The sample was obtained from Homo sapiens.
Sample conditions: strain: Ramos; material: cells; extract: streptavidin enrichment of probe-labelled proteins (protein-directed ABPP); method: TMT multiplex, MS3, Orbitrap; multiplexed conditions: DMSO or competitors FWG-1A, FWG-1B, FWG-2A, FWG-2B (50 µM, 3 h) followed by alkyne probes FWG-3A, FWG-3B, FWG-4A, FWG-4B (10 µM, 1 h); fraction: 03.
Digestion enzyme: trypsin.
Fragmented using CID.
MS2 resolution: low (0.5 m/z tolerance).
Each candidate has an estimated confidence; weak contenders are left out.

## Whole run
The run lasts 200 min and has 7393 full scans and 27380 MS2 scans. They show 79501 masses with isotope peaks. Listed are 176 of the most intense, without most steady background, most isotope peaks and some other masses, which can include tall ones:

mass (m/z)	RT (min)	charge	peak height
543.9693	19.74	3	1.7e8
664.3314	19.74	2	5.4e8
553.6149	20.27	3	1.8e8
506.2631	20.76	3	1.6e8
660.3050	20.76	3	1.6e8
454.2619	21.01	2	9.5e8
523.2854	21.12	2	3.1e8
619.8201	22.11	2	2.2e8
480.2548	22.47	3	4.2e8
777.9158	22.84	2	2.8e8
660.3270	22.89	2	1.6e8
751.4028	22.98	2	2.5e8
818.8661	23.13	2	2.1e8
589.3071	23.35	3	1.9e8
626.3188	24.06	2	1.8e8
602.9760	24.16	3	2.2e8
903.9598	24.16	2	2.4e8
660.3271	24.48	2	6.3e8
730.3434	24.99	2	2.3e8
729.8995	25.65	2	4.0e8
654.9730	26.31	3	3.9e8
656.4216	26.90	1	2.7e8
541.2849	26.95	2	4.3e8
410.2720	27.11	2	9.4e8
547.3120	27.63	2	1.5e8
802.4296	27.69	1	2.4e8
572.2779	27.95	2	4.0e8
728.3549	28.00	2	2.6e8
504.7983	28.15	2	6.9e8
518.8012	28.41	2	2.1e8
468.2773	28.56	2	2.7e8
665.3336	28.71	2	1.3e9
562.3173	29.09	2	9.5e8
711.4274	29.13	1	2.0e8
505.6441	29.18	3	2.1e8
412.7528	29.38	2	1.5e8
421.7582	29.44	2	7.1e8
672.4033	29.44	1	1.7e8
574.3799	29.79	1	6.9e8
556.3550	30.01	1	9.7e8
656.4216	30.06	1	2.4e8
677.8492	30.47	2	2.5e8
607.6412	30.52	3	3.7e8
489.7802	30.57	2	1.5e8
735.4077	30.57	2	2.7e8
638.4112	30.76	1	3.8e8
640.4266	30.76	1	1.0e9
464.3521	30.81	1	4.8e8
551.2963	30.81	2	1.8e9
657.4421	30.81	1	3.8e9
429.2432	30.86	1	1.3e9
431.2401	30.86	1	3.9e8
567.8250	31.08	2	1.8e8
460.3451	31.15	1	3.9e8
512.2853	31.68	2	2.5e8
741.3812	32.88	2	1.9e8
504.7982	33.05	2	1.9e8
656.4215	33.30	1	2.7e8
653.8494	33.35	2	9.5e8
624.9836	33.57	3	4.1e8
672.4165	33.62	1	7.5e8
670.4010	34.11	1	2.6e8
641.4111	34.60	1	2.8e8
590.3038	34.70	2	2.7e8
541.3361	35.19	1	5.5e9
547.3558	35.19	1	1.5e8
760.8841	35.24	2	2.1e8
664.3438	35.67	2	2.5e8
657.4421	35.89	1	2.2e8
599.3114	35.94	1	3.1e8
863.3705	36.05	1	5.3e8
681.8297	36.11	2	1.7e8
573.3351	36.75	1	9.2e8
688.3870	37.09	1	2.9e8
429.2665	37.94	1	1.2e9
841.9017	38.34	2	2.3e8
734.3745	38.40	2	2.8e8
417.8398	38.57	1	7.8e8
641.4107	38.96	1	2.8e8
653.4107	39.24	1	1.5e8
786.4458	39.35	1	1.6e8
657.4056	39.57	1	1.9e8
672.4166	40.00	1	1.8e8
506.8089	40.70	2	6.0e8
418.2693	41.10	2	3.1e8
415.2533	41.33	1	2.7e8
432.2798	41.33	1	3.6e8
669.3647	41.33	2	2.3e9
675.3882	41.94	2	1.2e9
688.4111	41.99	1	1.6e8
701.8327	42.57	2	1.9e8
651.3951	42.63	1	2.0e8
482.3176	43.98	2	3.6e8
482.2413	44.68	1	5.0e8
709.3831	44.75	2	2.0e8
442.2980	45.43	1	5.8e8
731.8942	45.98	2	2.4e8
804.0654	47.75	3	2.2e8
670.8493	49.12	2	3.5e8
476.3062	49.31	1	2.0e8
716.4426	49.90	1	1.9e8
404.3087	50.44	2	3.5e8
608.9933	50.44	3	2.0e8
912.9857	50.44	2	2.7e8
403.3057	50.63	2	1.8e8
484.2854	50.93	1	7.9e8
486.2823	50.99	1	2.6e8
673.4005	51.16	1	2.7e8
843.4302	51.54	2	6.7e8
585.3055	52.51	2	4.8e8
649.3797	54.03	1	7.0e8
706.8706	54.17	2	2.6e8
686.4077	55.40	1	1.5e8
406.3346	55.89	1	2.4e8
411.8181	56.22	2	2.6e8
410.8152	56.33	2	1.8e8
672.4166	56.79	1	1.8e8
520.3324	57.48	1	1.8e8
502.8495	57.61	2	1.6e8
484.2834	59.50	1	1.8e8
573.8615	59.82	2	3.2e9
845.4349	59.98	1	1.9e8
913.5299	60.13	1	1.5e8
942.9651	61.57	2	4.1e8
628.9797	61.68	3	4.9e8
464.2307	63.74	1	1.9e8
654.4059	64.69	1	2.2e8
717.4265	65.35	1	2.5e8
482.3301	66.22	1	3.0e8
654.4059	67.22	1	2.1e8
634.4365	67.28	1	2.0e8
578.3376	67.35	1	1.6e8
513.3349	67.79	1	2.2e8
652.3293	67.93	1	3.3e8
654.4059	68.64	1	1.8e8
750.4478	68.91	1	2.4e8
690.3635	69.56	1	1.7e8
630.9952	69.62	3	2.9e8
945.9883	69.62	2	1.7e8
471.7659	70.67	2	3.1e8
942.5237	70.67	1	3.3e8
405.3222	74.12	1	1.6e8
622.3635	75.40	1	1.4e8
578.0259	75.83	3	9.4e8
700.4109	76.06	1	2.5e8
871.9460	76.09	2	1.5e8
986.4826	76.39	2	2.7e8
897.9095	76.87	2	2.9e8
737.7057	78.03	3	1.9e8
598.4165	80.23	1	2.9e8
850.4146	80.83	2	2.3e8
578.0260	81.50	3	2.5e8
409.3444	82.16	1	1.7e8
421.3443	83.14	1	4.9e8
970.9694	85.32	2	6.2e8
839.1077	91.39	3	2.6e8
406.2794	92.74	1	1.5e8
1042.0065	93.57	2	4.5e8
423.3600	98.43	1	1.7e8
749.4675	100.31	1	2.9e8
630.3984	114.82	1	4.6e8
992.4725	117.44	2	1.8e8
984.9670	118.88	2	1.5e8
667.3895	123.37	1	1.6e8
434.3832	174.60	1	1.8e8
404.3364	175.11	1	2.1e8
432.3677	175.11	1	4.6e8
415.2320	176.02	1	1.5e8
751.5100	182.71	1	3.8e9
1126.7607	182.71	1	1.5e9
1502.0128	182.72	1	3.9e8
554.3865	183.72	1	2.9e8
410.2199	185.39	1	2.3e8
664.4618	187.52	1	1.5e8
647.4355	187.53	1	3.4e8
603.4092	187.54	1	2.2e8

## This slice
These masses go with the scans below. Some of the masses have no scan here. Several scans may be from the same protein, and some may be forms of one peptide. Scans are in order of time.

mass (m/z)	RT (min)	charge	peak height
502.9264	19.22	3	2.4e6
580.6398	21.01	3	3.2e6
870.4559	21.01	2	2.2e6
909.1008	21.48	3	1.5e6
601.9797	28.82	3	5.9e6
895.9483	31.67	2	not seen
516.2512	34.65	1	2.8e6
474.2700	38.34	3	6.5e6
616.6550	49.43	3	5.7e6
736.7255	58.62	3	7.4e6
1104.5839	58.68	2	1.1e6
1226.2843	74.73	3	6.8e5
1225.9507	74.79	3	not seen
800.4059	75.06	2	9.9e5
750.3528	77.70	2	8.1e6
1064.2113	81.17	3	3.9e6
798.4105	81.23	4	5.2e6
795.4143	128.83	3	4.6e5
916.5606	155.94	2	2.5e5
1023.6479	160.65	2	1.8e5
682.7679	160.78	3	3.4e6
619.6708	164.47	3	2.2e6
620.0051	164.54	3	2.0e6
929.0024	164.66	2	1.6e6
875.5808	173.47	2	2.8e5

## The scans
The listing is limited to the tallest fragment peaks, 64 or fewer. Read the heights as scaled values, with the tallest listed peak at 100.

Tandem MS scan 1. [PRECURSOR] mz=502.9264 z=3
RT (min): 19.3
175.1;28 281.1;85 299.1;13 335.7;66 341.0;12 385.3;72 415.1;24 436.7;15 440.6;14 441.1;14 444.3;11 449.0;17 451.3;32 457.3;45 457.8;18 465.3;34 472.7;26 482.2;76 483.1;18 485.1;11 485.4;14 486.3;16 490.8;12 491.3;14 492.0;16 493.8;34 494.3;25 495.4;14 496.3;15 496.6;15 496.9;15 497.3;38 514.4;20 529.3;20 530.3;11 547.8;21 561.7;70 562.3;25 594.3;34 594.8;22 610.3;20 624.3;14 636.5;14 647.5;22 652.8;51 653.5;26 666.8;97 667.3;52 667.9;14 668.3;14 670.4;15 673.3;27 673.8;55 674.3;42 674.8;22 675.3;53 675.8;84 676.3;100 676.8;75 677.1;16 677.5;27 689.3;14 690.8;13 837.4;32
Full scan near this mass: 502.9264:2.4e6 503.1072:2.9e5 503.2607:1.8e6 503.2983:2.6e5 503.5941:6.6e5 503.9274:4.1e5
Putative peptide: [+304.2071]-C[+57.0215]EQDREPLR (99%)
Protein: Pleckstrin homology domain-containing family A member 2 (PLEKHA2, Q9HB19)
Annotation: 175.1 = y_1 | 385.3 = y_3 | 514.4 = y_4 | 670.4 = y_5 | 335.7 = y_5(2+) | 457.3 = y_7(2+) | 465.3 = b_1 | 594.3 = b_2 | 837.4 = b_4 | 561.7 = b_6(2+) | 610.3 = b_7(2+) | 666.8 = b_8(2+)

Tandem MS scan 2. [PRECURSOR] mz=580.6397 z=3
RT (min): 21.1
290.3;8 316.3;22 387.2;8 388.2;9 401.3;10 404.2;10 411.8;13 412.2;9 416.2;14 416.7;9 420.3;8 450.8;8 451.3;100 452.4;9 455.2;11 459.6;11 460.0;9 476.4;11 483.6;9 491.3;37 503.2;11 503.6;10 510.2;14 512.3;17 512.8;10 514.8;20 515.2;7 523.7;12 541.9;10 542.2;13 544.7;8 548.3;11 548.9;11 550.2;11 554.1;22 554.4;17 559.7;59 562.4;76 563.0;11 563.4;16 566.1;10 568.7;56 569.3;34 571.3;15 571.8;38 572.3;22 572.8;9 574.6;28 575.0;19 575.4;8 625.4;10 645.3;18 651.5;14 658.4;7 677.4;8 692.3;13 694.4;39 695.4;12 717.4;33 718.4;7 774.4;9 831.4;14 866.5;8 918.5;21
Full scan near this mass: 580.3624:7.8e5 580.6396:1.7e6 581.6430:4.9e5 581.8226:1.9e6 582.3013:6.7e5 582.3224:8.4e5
Putative peptide: [+304.2071]-GEPEGGSQDQK[+304.2071] (99%)
Protein: Mediator of DNA damage checkpoint protein 1 (MDC1, Q14676)
Annotation: 451.3 = y_1 | 290.3 = y_2(2+) | 694.4 = y_3 | 455.2 = y_5(2+) | 512.3 = y_7(2+) | 625.4 = y_9(2+) | 491.3 = b_2 | 717.4 = b_4 | 774.4 = b_5 | 831.4 = b_6 | 416.2 = b_6(2+) | 918.5 = b_7 | 460.0 = b_7(2+) | 523.7 = b_8(2+) | 645.3 = b_10(2+) | 562.4 = y_2-NH3 | 677.4 = y_3-NH3 | 575.0 = p-H2O(3+) | 452.4 = y_1 13C | 695.4 = y_3 13C | 718.4 = b_4 13C

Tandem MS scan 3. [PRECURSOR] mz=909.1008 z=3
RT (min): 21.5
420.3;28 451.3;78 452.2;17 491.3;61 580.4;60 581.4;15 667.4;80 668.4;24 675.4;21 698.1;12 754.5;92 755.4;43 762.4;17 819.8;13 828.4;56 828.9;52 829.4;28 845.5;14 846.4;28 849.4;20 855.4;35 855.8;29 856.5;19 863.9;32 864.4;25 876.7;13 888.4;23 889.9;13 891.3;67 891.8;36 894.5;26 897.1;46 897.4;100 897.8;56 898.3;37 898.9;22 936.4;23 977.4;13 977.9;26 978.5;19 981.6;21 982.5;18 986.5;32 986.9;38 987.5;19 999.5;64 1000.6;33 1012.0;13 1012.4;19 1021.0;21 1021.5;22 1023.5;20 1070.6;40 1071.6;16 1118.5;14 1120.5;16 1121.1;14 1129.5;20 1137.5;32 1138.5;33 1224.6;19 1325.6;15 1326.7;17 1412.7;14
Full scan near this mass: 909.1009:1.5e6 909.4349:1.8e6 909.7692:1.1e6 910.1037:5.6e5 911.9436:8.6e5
Putative peptide: [+304.2071]-DAPSSSSSNSTSNEASGTSSEK[+304.2071] (99%)
Protein: Zinc finger and BTB domain-containing protein 11 (ZBTB11, O95625)
Annotation: 451.3 = y_1 | 580.4 = y_2 | 667.4 = y_3 | 754.5 = y_4 | 855.4 = y_5 | 999.5 = y_7 | 1070.6 = y_8 | 1118.5 = y_20(2+) | 420.3 = b_1 | 491.3 = b_2 | 675.4 = b_4 | 762.4 = b_5 | 849.4 = b_6 | 936.4 = b_7 | 1023.5 = b_8 | 1137.5 = b_9 | 1224.6 = b_10 | 1325.6 = b_11 | 1412.7 = b_12 | 828.4 = b_14(2+) | 863.9 = b_15(2+) | 986.9 = b_18(2+) | 894.5 = y_6-H2O | 981.6 = y_7-H2O | 1120.5 = b_9-NH3 | 698.1 = b_12-H2O(2+) | 977.4 = b_18-H2O(2+) | 1021.0 = b_19-H2O(2+) | 452.2 = y_1 13C | 581.4 = y_2 13C | 668.4 = y_3 13C | 755.4 = y_4 13C | 1000.6 = y_7 13C | 1071.6 = y_8 13C

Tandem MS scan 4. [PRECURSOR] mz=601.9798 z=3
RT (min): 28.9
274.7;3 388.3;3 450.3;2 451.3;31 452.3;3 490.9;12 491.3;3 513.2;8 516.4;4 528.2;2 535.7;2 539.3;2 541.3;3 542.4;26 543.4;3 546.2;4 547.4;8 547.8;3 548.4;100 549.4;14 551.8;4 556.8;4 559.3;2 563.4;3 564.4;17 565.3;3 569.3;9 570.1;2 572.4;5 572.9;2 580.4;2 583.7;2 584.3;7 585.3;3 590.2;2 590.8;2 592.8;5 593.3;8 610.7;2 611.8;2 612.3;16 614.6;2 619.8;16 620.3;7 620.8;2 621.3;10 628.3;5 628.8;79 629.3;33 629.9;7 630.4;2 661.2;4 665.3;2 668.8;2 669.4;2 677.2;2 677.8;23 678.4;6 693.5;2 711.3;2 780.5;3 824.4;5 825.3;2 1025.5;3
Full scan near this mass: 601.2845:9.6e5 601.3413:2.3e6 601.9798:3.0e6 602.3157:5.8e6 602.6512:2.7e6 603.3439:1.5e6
Putative peptide: DEDDADYK[+304.2071]PK[+304.2071] (99%)
Protein: DNA topoisomerase 1 (TOP1, P11387)
Annotation: 451.3 = y_1 | 548.4 = y_2 | 490.9 = y_3(2+) | 780.5 = y_8(2+) | 546.2 = b_5 | 661.2 = b_6 | 824.4 = b_7 | 628.8 = b_8(2+) | 677.8 = b_9(2+) | 528.2 = b_5-H2O | 619.8 = b_8-H2O(2+) | 621.3 = y_5-H2O(2+) or y_5-NH3(2+) | 452.3 = y_1 13C | 549.4 = y_2 13C | 825.3 = b_7 13C

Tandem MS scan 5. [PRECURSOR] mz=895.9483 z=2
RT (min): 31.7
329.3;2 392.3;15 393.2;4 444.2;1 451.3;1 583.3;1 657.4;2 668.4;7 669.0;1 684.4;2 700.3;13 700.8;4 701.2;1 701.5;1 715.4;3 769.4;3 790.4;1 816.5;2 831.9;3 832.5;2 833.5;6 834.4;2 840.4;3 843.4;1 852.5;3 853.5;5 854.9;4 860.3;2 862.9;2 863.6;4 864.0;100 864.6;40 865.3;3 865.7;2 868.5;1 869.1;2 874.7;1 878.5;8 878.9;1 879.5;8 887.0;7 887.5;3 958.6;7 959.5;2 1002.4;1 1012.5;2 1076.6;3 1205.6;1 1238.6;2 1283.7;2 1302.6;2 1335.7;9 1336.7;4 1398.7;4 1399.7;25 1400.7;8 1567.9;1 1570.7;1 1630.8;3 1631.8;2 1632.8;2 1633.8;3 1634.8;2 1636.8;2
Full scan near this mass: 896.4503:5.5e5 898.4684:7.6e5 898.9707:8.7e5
Putative peptide: [+304.2071]-SPPETAAPVEDM[+15.9949]AR (99%)
Protein: SH3 domain-binding protein 1 (SH3BP1, Q9Y3L3) (or a close relative)
Annotation: 393.2 = y_3 | 833.5 = y_7 | 1076.6 = y_10 | 1399.7 = y_13 | 700.3 = y_13(2+) | 392.3 = b_1 | 715.4 = b_4 | 958.6 = b_7 | 1283.7 = b_10 | 1398.7 = b_11 | 887.0 = p-H2O(2+) | 834.4 = y_7 13C | 959.5 = b_7 13C | 1400.7 = y_13 13C

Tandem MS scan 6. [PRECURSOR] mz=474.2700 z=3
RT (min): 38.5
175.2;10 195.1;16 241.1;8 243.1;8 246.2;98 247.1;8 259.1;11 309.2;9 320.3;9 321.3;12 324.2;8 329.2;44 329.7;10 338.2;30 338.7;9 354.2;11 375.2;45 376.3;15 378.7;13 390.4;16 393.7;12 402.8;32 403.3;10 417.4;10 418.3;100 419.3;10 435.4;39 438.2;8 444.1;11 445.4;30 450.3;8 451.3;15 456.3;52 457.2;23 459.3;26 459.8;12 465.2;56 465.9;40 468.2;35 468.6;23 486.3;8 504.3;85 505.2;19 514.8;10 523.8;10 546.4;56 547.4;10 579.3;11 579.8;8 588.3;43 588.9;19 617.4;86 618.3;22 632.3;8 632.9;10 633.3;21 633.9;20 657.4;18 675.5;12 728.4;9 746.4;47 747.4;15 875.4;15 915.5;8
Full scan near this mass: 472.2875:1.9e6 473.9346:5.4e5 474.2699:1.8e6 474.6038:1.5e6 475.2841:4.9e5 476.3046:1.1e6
Putative peptide: LK[+304.2071]EELEEAR (99%)
Protein: Eukaryotic translation initiation factor 4 gamma 1 (EIF4G1, Q04637)
Annotation: 175.2 = y_1 | 246.2 = y_2 | 375.2 = y_3 | 504.3 = y_4 | 617.4 = y_5 | 309.2 = y_5(2+) | 746.4 = y_6 | 875.4 = y_7 | 438.2 = y_7(2+) | 546.4 = b_2 | 675.5 = b_3 | 338.2 = b_3(2+) | 402.8 = b_4(2+) | 459.3 = b_5(2+) | 523.8 = b_6(2+) | 588.3 = b_7(2+) | 657.4 = b_3-H2O | 393.7 = b_4-H2O(2+) | 450.3 = b_5-H2O(2+) | 514.8 = b_6-H2O(2+) | 579.3 = b_7-H2O(2+) | 468.2 = p-H2O(3+) | 376.3 = y_3 13C | 505.2 = y_4 13C | 547.4 = b_2 13C | 618.3 = y_5 13C | 747.4 = y_6 13C

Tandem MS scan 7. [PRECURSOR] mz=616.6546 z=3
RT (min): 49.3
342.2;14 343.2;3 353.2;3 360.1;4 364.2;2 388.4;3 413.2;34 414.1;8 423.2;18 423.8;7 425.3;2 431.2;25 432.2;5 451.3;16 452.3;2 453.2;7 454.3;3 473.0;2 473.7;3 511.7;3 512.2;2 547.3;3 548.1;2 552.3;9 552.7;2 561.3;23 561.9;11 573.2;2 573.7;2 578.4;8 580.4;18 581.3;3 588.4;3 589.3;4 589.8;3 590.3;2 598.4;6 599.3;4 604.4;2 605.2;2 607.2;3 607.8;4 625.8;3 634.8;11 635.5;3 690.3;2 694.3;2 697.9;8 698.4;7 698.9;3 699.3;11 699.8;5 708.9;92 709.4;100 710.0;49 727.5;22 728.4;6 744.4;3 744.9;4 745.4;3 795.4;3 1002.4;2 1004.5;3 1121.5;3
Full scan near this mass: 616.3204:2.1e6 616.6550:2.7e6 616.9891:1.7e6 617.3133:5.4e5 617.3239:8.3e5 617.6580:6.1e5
Putative peptide: DK[+304.2071]DDDEVFEK[+304.2071] (98%)
Protein: Eukaryotic translation initiation factor 4 gamma 1 (EIF4G1, Q04637)
Annotation: 451.3 = y_1 | 580.4 = y_2 | 727.5 = y_3 | 511.7 = b_6(2+) | 1121.5 = b_7 | 561.3 = b_7(2+) | 634.8 = b_8(2+) | 699.3 = b_9(2+) | 709.4 = y_3-H2O | 552.3 = b_7-H2O(2+) | 452.3 = y_1 13C | 581.3 = y_2 13C | 728.4 = y_3 13C

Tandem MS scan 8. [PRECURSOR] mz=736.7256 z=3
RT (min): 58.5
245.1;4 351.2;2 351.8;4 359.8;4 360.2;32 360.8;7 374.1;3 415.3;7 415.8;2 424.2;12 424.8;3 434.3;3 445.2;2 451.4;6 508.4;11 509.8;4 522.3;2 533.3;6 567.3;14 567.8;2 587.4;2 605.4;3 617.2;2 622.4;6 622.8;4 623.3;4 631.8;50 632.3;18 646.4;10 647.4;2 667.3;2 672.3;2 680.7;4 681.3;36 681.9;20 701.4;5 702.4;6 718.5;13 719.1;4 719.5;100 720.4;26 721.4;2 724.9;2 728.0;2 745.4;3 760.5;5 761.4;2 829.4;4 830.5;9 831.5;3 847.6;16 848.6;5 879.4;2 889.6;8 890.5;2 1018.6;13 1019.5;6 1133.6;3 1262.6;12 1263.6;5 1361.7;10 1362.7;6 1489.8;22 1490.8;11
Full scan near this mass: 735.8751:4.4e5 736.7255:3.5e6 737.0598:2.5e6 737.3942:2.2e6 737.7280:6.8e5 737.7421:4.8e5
Putative peptide: [+304.2071]-EVLNEEDEVQPNGK[+304.2071] (99%)
Protein: Fatty acid CoA ligase Acsl3 (ACSL3, O95573)
Annotation: 451.4 = y_1 | 508.4 = y_2 | 622.4 = y_3 | 719.5 = y_4 | 360.2 = y_4(2+) | 847.6 = y_5 | 424.2 = y_5(2+) | 724.9 = y_10(2+) | 533.3 = b_2 | 646.4 = b_3 | 760.5 = b_4 | 889.6 = b_5 | 1018.6 = b_6 | 1133.6 = b_7 | 567.3 = b_7(2+) | 1262.6 = b_8 | 631.8 = b_8(2+) | 1361.7 = b_9 | 681.3 = b_9(2+) | 1489.8 = b_10 | 745.4 = b_10(2+) | 605.4 = y_3-NH3 | 701.4 = y_4-H2O | 702.4 = y_4-NH3 | 830.5 = y_5-NH3 | 622.8 = b_8-H2O(2+) | 647.4 = b_3 13C | 720.4 = y_4 13C | 761.4 = b_4 13C | 831.5 = y_5-NH3 13C | 848.6 = y_5 13C | 890.5 = b_5 13C | 1019.5 = b_6 13C | 1263.6 = b_8 13C | 1362.7 = b_9 13C | 1490.8 = b_10 13C

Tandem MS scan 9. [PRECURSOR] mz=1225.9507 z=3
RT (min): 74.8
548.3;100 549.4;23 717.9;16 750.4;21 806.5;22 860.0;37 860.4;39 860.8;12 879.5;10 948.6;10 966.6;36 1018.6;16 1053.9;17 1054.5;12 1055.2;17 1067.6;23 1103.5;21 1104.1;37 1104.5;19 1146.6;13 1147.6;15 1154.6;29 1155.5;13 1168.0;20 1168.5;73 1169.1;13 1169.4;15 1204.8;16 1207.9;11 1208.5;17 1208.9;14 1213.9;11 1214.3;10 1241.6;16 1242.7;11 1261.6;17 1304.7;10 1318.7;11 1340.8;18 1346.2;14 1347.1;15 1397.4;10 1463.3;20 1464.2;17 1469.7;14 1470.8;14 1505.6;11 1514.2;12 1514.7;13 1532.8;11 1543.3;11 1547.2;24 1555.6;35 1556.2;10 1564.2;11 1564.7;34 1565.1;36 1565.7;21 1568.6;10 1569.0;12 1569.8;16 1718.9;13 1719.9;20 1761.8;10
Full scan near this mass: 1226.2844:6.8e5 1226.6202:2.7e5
Putative peptide: [+304.2071]-ERTDVIQGDDVADATSEVEVSSTSETTPK[+304.2071] as its M+1 isotope (98%)
Protein: E3 SUMO-protein ligase RanBP2 (RANBP2, P49792)
Annotation: 548.3 = y_2 | 750.4 = y_4 | 879.5 = y_5 | 966.6 = y_6 | 1067.6 = y_7 | 1154.6 = y_8 | 1241.6 = y_9 | 1340.8 = y_10 | 1469.7 = y_11 | 1569.0 = y_12 | 1543.3 = y_27(2+) | 806.5 = b_4 | 1018.6 = b_6 | 1146.6 = b_7 | 1318.7 = b_9 | 1532.8 = b_11 | 1718.9 = b_13 | 860.0 = b_13(2+) | 1054.5 = b_17(2+) | 1103.5 = b_18(2+) | 1168.5 = b_19(2+) | 1304.7 = b_22(2+) | 1463.3 = b_25(2+) | 1564.7 = b_27(2+) | 948.6 = y_6-H2O | 1346.2 = b_23-H2O(2+) | 549.4 = y_2 13C | 1155.5 = y_8 13C | 1242.7 = y_9 13C | 1470.8 = y_11 13C

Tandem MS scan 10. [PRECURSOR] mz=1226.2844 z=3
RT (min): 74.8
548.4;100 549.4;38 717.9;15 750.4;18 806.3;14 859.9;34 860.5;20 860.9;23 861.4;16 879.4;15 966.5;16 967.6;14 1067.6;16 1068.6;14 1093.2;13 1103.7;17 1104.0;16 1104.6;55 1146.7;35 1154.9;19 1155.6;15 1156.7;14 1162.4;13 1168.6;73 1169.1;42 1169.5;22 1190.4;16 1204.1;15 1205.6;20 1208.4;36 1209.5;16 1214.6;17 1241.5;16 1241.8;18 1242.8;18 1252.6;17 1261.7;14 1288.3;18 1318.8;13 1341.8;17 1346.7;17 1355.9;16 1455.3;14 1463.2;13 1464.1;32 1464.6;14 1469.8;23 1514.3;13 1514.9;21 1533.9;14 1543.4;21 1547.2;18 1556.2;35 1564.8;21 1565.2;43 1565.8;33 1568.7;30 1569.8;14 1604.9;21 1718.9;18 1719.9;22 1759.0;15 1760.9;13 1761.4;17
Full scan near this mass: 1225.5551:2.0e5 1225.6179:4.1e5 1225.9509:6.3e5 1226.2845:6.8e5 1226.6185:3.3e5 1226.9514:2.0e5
Putative peptide: [+304.2071]-ERTDVIQ[+0.9840]GDDVADATSEVEVSSTSETTPK[+304.2071] as its M+1 isotope (65%) or [+304.2071]-ERTDVIQGDDVADATSEVEVSSTSETTPK[+304.2071] as its M+2 isotope (25%)
Protein: E3 SUMO-protein ligase RanBP2 (RANBP2, P49792)
Annotation (top candidate): 548.4 = y_2 | 750.4 = y_4 | 879.4 = y_5 | 966.5 = y_6 | 1067.6 = y_7 | 1241.8 = y_9 | 1469.8 = y_11 | 1568.7 = y_12 | 717.9 = b_10(2+) | 1533.9 = b_11 | 1604.9 = b_12 | 1719.9 = b_13 | 860.5 = b_13(2+) | 1104.0 = b_18(2+) | 1168.6 = b_19(2+) | 1261.7 = b_21(2+) | 1355.9 = b_23(2+) | 1464.1 = b_25(2+) | 1514.3 = b_26(2+) | 1565.2 = b_27(2+) | 1346.7 = b_23-H2O(2+) | 549.4 = y_2 13C | 1068.6 = y_7 13C | 1569.8 = y_12 13C

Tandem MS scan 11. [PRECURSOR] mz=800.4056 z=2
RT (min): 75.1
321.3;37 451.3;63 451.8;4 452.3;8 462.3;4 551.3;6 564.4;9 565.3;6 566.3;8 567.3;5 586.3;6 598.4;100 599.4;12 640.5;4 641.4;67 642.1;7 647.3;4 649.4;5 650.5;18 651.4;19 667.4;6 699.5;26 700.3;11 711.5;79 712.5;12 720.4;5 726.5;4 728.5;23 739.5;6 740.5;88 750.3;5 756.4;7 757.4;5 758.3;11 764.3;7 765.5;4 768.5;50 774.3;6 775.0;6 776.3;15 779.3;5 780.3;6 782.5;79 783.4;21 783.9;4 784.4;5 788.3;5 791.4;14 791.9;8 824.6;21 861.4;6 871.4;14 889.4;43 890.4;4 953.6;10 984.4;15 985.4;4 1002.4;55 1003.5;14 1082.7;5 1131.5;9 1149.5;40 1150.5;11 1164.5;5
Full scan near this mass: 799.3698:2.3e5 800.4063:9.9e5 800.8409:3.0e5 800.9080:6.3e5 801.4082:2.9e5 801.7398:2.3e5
Putative peptide: SGEEDEEILFK[+304.2071] (99%)
Protein: E3 SUMO-protein ligase RanBP2 (RANBP2, P49792)
Annotation: 451.3 = y_1 | 598.4 = y_2 | 711.5 = y_3 | 824.6 = y_4 | 953.6 = y_5 | 1082.7 = y_6 | 728.5 = y_9(2+) | 647.3 = b_6 | 776.3 = b_7 | 889.4 = b_8 | 1002.4 = b_9 | 1149.5 = b_10 | 758.3 = b_7-H2O | 871.4 = b_8-H2O | 984.4 = b_9-H2O | 1131.5 = b_10-H2O | 861.4 = a_8 | 791.4 = p-H2O(2+) | 599.4 = y_2 13C | 712.5 = y_3 13C | 890.4 = b_8 13C | 985.4 = b_9-H2O 13C | 1003.5 = b_9 13C | 1150.5 = b_10 13C

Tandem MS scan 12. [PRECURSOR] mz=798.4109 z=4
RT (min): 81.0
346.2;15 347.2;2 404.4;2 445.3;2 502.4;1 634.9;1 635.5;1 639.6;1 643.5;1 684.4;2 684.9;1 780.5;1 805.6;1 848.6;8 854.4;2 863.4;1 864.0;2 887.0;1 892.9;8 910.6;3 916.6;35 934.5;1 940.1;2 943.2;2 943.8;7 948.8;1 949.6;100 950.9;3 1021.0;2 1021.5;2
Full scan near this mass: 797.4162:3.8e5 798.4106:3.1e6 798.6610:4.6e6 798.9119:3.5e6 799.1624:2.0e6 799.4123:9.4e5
Putative peptide: [+304.2071]-VAPAPAAADAEVEQTDAESK[+304.2071]DAVPTE (60%) or something else (40%)
Protein: A-kinase anchor protein 8 (AKAP8, O43823), if the peptide is right
Annotation: 346.2 = y_3

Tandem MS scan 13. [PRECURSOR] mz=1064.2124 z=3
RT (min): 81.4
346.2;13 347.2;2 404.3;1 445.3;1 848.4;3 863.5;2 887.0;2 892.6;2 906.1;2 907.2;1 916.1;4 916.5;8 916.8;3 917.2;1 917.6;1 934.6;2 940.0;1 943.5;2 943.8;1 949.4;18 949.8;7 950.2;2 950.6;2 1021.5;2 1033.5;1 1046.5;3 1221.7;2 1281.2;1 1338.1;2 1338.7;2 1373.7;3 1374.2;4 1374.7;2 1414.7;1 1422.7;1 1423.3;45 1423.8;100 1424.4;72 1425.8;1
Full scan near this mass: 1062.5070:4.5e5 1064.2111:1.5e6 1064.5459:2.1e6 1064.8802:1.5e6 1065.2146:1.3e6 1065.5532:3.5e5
Putative peptide: [+304.2071]-VAPAPAAADAEVEQTDAESK[+304.2071]DAVPTE (60%) or something else (40%)
Protein: A-kinase anchor protein 8 (AKAP8, O43823), if the peptide is right
Annotation: 346.2 = y_3 | 848.4 = y_13(2+) | 1021.5 = b_18(2+) | 1373.7 = b_22(2+) | 1423.3 = b_23(2+) | 949.4 = b_23(3+) | 1046.5 = y_7-NH3

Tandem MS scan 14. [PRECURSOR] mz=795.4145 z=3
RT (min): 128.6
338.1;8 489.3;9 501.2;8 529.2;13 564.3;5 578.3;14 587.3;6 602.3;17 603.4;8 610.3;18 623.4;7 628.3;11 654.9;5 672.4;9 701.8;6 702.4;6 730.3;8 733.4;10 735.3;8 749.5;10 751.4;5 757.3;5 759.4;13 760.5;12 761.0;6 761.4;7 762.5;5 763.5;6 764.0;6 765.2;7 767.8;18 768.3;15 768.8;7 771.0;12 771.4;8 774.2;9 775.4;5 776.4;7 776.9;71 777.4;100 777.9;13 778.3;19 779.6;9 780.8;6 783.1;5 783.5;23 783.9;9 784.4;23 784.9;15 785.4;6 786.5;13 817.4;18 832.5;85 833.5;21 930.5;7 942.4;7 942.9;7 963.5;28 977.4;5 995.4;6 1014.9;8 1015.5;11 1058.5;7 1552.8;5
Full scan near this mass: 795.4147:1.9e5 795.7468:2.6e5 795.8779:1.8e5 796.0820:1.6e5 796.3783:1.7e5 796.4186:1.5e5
Putative peptide: [+304.2071]-ALPFVPM[+15.9949]SYQLSQTYYR (99%)
Protein: General transcription factor 3C polypeptide 1 (GTF3C1, Q12789)
Annotation: 338.1 = y_2 | 501.2 = y_3 | 602.3 = y_4 | 730.3 = y_5 | 817.4 = y_6 | 930.5 = y_7 | 1058.5 = y_8 | 1552.8 = y_12 | 777.4 = y_12(2+) | 489.3 = b_2 | 733.4 = b_4 | 832.5 = b_5 | 784.4 = b_11(2+) | 942.4 = b_14(2+) | 767.8 = y_12-H2O(2+) | 603.4 = y_4 13C | 833.5 = b_5 13C

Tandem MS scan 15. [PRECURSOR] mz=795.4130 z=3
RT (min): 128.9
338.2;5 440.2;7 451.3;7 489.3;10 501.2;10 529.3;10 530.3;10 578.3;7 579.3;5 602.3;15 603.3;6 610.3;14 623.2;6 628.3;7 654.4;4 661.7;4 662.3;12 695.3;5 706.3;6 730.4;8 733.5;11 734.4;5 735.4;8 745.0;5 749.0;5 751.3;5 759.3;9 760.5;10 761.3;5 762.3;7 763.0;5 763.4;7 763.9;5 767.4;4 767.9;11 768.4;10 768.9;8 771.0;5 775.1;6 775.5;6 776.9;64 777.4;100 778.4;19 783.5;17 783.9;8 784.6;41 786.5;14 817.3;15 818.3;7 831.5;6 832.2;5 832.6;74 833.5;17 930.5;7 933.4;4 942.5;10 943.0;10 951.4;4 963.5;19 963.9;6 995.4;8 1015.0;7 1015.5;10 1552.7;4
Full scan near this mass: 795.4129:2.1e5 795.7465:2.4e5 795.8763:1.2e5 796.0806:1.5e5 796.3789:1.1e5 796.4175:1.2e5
Same precursor as scan 14 and at about the same time. Shared peaks include that scan's y_2, y_3, y_4, y_5, y_6, y_7, y_12 and y_12(2+).
Putative peptide: [+304.2071]-ALPFVPM[+15.9949]SYQLSQTYYR (99%)
Protein: General transcription factor 3C polypeptide 1 (GTF3C1, Q12789)
Annotation: 338.2 = y_2 | 501.2 = y_3 | 602.3 = y_4 | 730.4 = y_5 | 817.3 = y_6 | 930.5 = y_7 | 530.3 = y_8(2+) | 1552.7 = y_12 | 776.9 = y_12(2+) | 489.3 = b_2 | 733.5 = b_4 | 832.6 = b_5 | 784.6 = b_11(2+) | 942.5 = b_14(2+) | 767.9 = y_12-H2O(2+) | 775.5 = b_11-H2O(2+) | 1015.5 = b_15-H2O(2+) or b_15-NH3(2+) | 603.3 = y_4 13C | 734.4 = b_4 13C | 818.3 = y_6 13C | 833.5 = b_5 13C

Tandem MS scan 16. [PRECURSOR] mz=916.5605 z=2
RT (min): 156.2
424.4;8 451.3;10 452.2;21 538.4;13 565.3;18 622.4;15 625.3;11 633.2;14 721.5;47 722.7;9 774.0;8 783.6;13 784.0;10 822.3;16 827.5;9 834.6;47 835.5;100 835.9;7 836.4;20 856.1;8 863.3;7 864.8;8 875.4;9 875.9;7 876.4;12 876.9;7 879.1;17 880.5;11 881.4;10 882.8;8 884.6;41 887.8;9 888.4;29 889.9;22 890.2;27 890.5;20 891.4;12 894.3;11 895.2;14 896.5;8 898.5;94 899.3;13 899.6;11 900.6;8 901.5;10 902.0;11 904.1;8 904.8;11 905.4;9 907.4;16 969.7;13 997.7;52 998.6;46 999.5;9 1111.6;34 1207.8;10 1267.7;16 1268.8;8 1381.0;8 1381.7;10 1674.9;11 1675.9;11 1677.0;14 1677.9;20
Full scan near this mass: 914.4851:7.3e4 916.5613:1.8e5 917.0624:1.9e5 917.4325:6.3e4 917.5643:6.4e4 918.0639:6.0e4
Putative peptide: [+304.2071]-FLGVLYPLSSK[+304.2071] (99%)
Protein: S-geranylgeranyl-glutathione receptor P2RY8 (P2RY8, Q86VZ1)
Annotation: 451.3 = y_1 | 538.4 = y_2 | 625.3 = y_3 | 835.5 = y_5 | 998.6 = y_6 | 1111.6 = y_7 | 1267.7 = y_9 | 1381.0 = y_10 | 452.2 = b_1 | 565.3 = b_2 | 622.4 = b_3 | 721.5 = b_4 | 834.6 = b_5 | 997.7 = b_6 | 1207.8 = b_8 | 1381.7 = b_10 | 424.4 = a_1 | 969.7 = a_6 | 907.4 = p-H2O(2+) | 999.5 = y_6 13C | 1268.8 = y_9 13C

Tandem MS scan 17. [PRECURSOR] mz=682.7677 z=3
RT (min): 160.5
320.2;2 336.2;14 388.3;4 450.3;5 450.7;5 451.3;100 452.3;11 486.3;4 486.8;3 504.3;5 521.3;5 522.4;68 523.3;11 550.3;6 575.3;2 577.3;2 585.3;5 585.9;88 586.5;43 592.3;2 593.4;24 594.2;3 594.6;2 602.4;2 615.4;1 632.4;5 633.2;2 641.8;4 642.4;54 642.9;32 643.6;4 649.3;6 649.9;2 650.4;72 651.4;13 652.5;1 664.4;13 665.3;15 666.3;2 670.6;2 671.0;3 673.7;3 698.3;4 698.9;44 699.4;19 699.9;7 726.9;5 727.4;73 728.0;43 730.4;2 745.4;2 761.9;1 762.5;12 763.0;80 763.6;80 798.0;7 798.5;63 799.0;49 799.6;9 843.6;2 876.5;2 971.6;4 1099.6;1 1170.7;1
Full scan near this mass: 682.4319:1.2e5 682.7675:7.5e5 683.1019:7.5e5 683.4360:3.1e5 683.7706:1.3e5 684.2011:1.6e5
Putative peptide: [+304.2071]-LAIQLGAQALLGAAK[+304.2071] (99%)
Protein: Pyrroline-5-carboxylate reductase 2 (PYCR2, Q96C36)
Annotation: 451.3 = y_1 | 522.4 = y_2 | 593.4 = y_3 | 650.4 = y_4 | 763.6 = y_5 | 876.5 = y_6 | 843.6 = b_5 | 971.6 = b_7 | 486.3 = b_7(2+) | 1099.6 = b_8 | 550.3 = b_8(2+) | 1170.7 = b_9 | 585.9 = b_9(2+) | 642.4 = b_10(2+) | 698.9 = b_11(2+) | 727.4 = b_12(2+) | 763.0 = b_13(2+) | 798.5 = b_14(2+) | 504.3 = y_2-H2O | 575.3 = y_3-H2O | 632.4 = y_4-H2O | 745.4 = y_5-H2O | 452.3 = y_1 13C | 523.3 = y_2 13C | 594.2 = y_3 13C | 651.4 = y_4 13C

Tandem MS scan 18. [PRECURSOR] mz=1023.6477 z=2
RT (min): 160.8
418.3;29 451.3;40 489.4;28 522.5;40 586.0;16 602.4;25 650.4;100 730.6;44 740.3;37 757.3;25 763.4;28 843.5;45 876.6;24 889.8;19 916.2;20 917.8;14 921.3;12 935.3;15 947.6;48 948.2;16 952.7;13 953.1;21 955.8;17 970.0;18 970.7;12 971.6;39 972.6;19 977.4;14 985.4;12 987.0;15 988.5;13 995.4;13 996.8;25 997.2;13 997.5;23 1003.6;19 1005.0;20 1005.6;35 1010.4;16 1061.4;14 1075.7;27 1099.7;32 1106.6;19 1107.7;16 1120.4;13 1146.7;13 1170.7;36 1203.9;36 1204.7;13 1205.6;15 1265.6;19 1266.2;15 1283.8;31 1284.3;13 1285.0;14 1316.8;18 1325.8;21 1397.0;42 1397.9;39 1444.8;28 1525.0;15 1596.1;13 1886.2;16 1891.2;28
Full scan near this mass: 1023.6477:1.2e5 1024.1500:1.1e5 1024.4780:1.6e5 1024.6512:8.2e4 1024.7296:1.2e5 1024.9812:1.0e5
The same neutral mass as scan 17, in a different charge state and at about the same time. The peaks in common include scan 17's b_7, b_8, b_9, y_1, y_2, y_4, y_5 and y_6.
Putative peptide: [+304.2071]-LAIQLGAQALLGAAK[+304.2071] (99%)
Protein: Pyrroline-5-carboxylate reductase 2 (PYCR2, Q96C36)
Annotation: 451.3 = y_1 | 522.5 = y_2 | 650.4 = y_4 | 763.4 = y_5 | 876.6 = y_6 | 947.6 = y_7 | 1075.7 = y_8 | 1146.7 = y_9 | 1203.9 = y_10 | 1316.8 = y_11 | 1444.8 = y_12 | 418.3 = b_1 | 489.4 = b_2 | 730.6 = b_4 | 843.5 = b_5 | 971.6 = b_7 | 1099.7 = b_8 | 1170.7 = b_9 | 1283.8 = b_10 | 1397.0 = b_11 | 1525.0 = b_13 | 602.4 = b_3 or y_10(2+) | 972.6 = b_7 13C | 1204.7 = y_10 13C | 1397.9 = b_11 13C

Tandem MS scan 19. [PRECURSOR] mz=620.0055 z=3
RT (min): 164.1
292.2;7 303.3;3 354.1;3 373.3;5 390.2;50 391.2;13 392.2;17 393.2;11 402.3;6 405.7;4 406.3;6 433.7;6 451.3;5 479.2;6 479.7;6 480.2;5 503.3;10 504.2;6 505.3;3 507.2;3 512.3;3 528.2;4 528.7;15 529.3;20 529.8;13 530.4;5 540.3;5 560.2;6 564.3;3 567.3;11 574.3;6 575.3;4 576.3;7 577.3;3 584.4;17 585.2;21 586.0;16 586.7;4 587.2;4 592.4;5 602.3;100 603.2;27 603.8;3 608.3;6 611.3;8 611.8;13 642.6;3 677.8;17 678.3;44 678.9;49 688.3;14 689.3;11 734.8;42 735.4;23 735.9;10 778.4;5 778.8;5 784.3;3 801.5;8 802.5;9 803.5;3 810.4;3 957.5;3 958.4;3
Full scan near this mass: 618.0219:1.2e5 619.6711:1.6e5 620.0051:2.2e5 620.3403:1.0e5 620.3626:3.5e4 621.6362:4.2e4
Putative peptide: [+304.2071]-TPFC[+57.0215]FVINALSQR as its M+1 isotope (90%)
Protein: Pleckstrin homology domain-containing family A member 2 (PLEKHA2, Q9HB19)
Annotation: 303.3 = y_2 | 390.2 = y_3 | 574.3 = y_5 | 688.3 = y_6 | 801.5 = y_7 | 406.3 = b_1 | 810.4 = b_4 | 957.5 = b_5 | 529.3 = b_6(2+) | 585.2 = b_7(2+) | 734.8 = b_10(2+) | 392.2 = y_7-H2O(2+) | 503.3 = y_4 or b_2 | 677.8 = y_11(2+) or b_9(2+) | 391.2 = y_3 13C

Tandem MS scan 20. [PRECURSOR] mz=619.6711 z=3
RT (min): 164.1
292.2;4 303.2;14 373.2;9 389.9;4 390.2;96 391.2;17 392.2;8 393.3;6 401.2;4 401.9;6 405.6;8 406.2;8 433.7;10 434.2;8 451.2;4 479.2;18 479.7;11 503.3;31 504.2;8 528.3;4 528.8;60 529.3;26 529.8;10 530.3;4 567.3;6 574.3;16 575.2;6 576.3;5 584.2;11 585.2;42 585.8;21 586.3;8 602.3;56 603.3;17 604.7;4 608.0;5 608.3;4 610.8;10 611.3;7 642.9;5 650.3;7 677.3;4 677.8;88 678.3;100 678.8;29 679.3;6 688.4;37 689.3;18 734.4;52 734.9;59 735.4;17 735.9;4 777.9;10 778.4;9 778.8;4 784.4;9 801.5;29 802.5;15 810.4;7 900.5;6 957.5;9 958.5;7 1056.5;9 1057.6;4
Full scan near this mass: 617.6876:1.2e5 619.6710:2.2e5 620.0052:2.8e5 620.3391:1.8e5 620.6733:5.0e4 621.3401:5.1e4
Putative peptide: [+304.2071]-TPFC[+57.0215]FVINALSQR (99%)
Protein: Pleckstrin homology domain-containing family A member 2 (PLEKHA2, Q9HB19)
Annotation: 303.2 = y_2 | 390.2 = y_3 | 574.3 = y_5 | 688.4 = y_6 | 801.5 = y_7 | 401.2 = y_7(2+) | 900.5 = y_8 | 406.2 = b_1 | 650.3 = b_3 | 810.4 = b_4 | 957.5 = b_5 | 1056.5 = b_6 | 528.8 = b_6(2+) | 585.2 = b_7(2+) | 734.4 = b_10(2+) | 777.9 = b_11(2+) | 373.2 = y_3-NH3 | 784.4 = y_7-NH3 | 503.3 = y_4 or b_2 | 677.8 = y_11(2+) or b_9(2+) | 391.2 = y_3 13C | 575.2 = y_5 13C | 689.3 = y_6 13C | 802.5 = y_7 13C | 1057.6 = b_6 13C

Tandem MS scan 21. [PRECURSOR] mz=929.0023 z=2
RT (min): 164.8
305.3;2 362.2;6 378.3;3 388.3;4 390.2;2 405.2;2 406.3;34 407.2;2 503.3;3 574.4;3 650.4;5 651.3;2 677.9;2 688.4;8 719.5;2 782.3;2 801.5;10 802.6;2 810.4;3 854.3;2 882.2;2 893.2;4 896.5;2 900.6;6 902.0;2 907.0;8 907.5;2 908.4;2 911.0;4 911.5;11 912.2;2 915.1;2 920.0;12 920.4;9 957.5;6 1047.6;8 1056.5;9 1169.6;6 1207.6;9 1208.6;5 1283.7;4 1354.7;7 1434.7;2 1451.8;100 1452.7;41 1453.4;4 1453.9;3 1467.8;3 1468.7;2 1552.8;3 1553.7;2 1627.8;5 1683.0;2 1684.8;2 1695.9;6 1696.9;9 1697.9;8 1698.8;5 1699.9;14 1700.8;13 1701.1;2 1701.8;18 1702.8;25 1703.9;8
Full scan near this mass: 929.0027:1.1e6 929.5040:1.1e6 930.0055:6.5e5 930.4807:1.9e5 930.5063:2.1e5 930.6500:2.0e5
The same neutral mass as scan 20, in a different charge state. Shared peaks include that scan's b_4, b_5, b_6, y_3, y_5, y_6, y_7 and y_8.
Putative peptide: [+304.2071]-TPFC[+57.0215]FVINALSQR (99%)
Protein: Pleckstrin homology domain-containing family A member 2 (PLEKHA2, Q9HB19)
Annotation: 390.2 = y_3 | 574.4 = y_5 | 688.4 = y_6 | 801.5 = y_7 | 900.6 = y_8 | 1047.6 = y_9 | 1207.6 = y_10 | 677.9 = y_11(2+) | 1451.8 = y_12 | 406.3 = b_1 | 650.4 = b_3 | 810.4 = b_4 | 957.5 = b_5 | 1056.5 = b_6 | 1169.6 = b_7 | 1283.7 = b_8 | 1467.8 = b_10 | 1683.0 = b_12 | 1434.7 = y_12-NH3 | 378.3 = a_1 | 782.3 = a_4 | 920.0 = p-H2O(2+) | 407.2 = b_1 13C | 651.3 = b_3 13C | 802.6 = y_7 13C | 1208.6 = y_10 13C | 1452.7 = y_12 13C | 1468.7 = b_10 13C

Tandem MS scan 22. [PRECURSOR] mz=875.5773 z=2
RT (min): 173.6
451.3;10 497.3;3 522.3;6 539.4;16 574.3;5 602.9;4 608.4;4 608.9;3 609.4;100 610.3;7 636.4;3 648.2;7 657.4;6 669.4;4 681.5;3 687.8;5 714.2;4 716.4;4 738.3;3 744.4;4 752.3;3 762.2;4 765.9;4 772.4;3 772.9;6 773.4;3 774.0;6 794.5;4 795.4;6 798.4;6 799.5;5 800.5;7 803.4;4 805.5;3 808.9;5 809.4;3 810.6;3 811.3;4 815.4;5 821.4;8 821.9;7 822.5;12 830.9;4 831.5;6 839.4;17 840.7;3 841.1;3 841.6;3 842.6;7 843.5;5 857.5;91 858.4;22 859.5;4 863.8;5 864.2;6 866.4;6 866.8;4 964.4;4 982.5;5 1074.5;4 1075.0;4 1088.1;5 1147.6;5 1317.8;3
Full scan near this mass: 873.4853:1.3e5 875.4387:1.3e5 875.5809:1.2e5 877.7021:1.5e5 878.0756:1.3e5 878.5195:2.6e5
Putative peptide: unknown

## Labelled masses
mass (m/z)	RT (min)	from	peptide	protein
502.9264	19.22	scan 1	[+304.2071]-C[+57.0215]EQDREPLR	PLEKHA2
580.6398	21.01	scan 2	[+304.2071]-GEPEGGSQDQK[+304.2071]	MDC1
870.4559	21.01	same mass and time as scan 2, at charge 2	[+304.2071]-GEPEGGSQDQK[+304.2071]	MDC1
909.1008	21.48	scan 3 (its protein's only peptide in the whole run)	[+304.2071]-DAPSSSSSNSTSNEASGTSSEK[+304.2071]	ZBTB11 (rests on one peptide)
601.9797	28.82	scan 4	DEDDADYK[+304.2071]PK[+304.2071]	TOP1
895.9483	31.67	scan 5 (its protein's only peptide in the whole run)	[+304.2071]-SPPETAAPVEDM[+15.9949]AR	SH3BP1 (or a close relative) (rests on one peptide)
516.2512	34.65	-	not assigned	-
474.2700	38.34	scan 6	LK[+304.2071]EELEEAR	EIF4G1
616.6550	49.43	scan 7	DK[+304.2071]DDDEVFEK[+304.2071]	EIF4G1
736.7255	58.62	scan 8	[+304.2071]-EVLNEEDEVQPNGK[+304.2071]	ACSL3
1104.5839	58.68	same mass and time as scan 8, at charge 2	[+304.2071]-EVLNEEDEVQPNGK[+304.2071]	ACSL3
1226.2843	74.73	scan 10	[+304.2071]-ERTDVIQ[+0.9840]GDDVADATSEVEVSSTSETTPK[+304.2071] as its M+1 isotope (uncertain)	RANBP2
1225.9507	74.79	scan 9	[+304.2071]-ERTDVIQGDDVADATSEVEVSSTSETTPK[+304.2071] as its M+1 isotope	RANBP2
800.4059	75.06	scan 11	SGEEDEEILFK[+304.2071]	RANBP2
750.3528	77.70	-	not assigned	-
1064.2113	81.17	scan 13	[+304.2071]-VAPAPAAADAEVEQTDAESK[+304.2071]DAVPTE (uncertain)	AKAP8, if the peptide is right
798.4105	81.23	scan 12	[+304.2071]-VAPAPAAADAEVEQTDAESK[+304.2071]DAVPTE (uncertain)	AKAP8, if the peptide is right
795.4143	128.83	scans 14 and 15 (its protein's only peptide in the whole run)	[+304.2071]-ALPFVPM[+15.9949]SYQLSQTYYR	GTF3C1 (rests on one peptide)
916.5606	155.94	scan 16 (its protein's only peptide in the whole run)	[+304.2071]-FLGVLYPLSSK[+304.2071]	P2RY8 (rests on one peptide)
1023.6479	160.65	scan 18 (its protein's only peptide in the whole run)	[+304.2071]-LAIQLGAQALLGAAK[+304.2071]	PYCR2 (rests on one peptide)
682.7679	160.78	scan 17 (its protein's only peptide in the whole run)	[+304.2071]-LAIQLGAQALLGAAK[+304.2071]	PYCR2 (rests on one peptide)
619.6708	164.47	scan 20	[+304.2071]-TPFC[+57.0215]FVINALSQR	PLEKHA2
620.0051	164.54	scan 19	[+304.2071]-TPFC[+57.0215]FVINALSQR as its M+1 isotope	PLEKHA2
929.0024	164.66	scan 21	[+304.2071]-TPFC[+57.0215]FVINALSQR	PLEKHA2
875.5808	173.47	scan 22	not assigned	-

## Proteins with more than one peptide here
- Scans 1, 19, 20 and 21: 2 peptides of Pleckstrin homology domain-containing family A member 2 (PLEKHA2, Q9HB19). These scans cover residues 78-90 and 232-240 of its 425 residues.
- Scans 6 and 7: 2 peptides of Eukaryotic translation initiation factor 4 gamma 1 (EIF4G1, Q04637). These scans cover residues 854-863 and 880-888 of its 1599 residues.
- Scans 9, 10 and 11: 2 peptides of E3 SUMO-protein ligase RanBP2 (RANBP2, P49792). These scans cover residues 2478-2506 and 2925-2935 of its 3224 residues.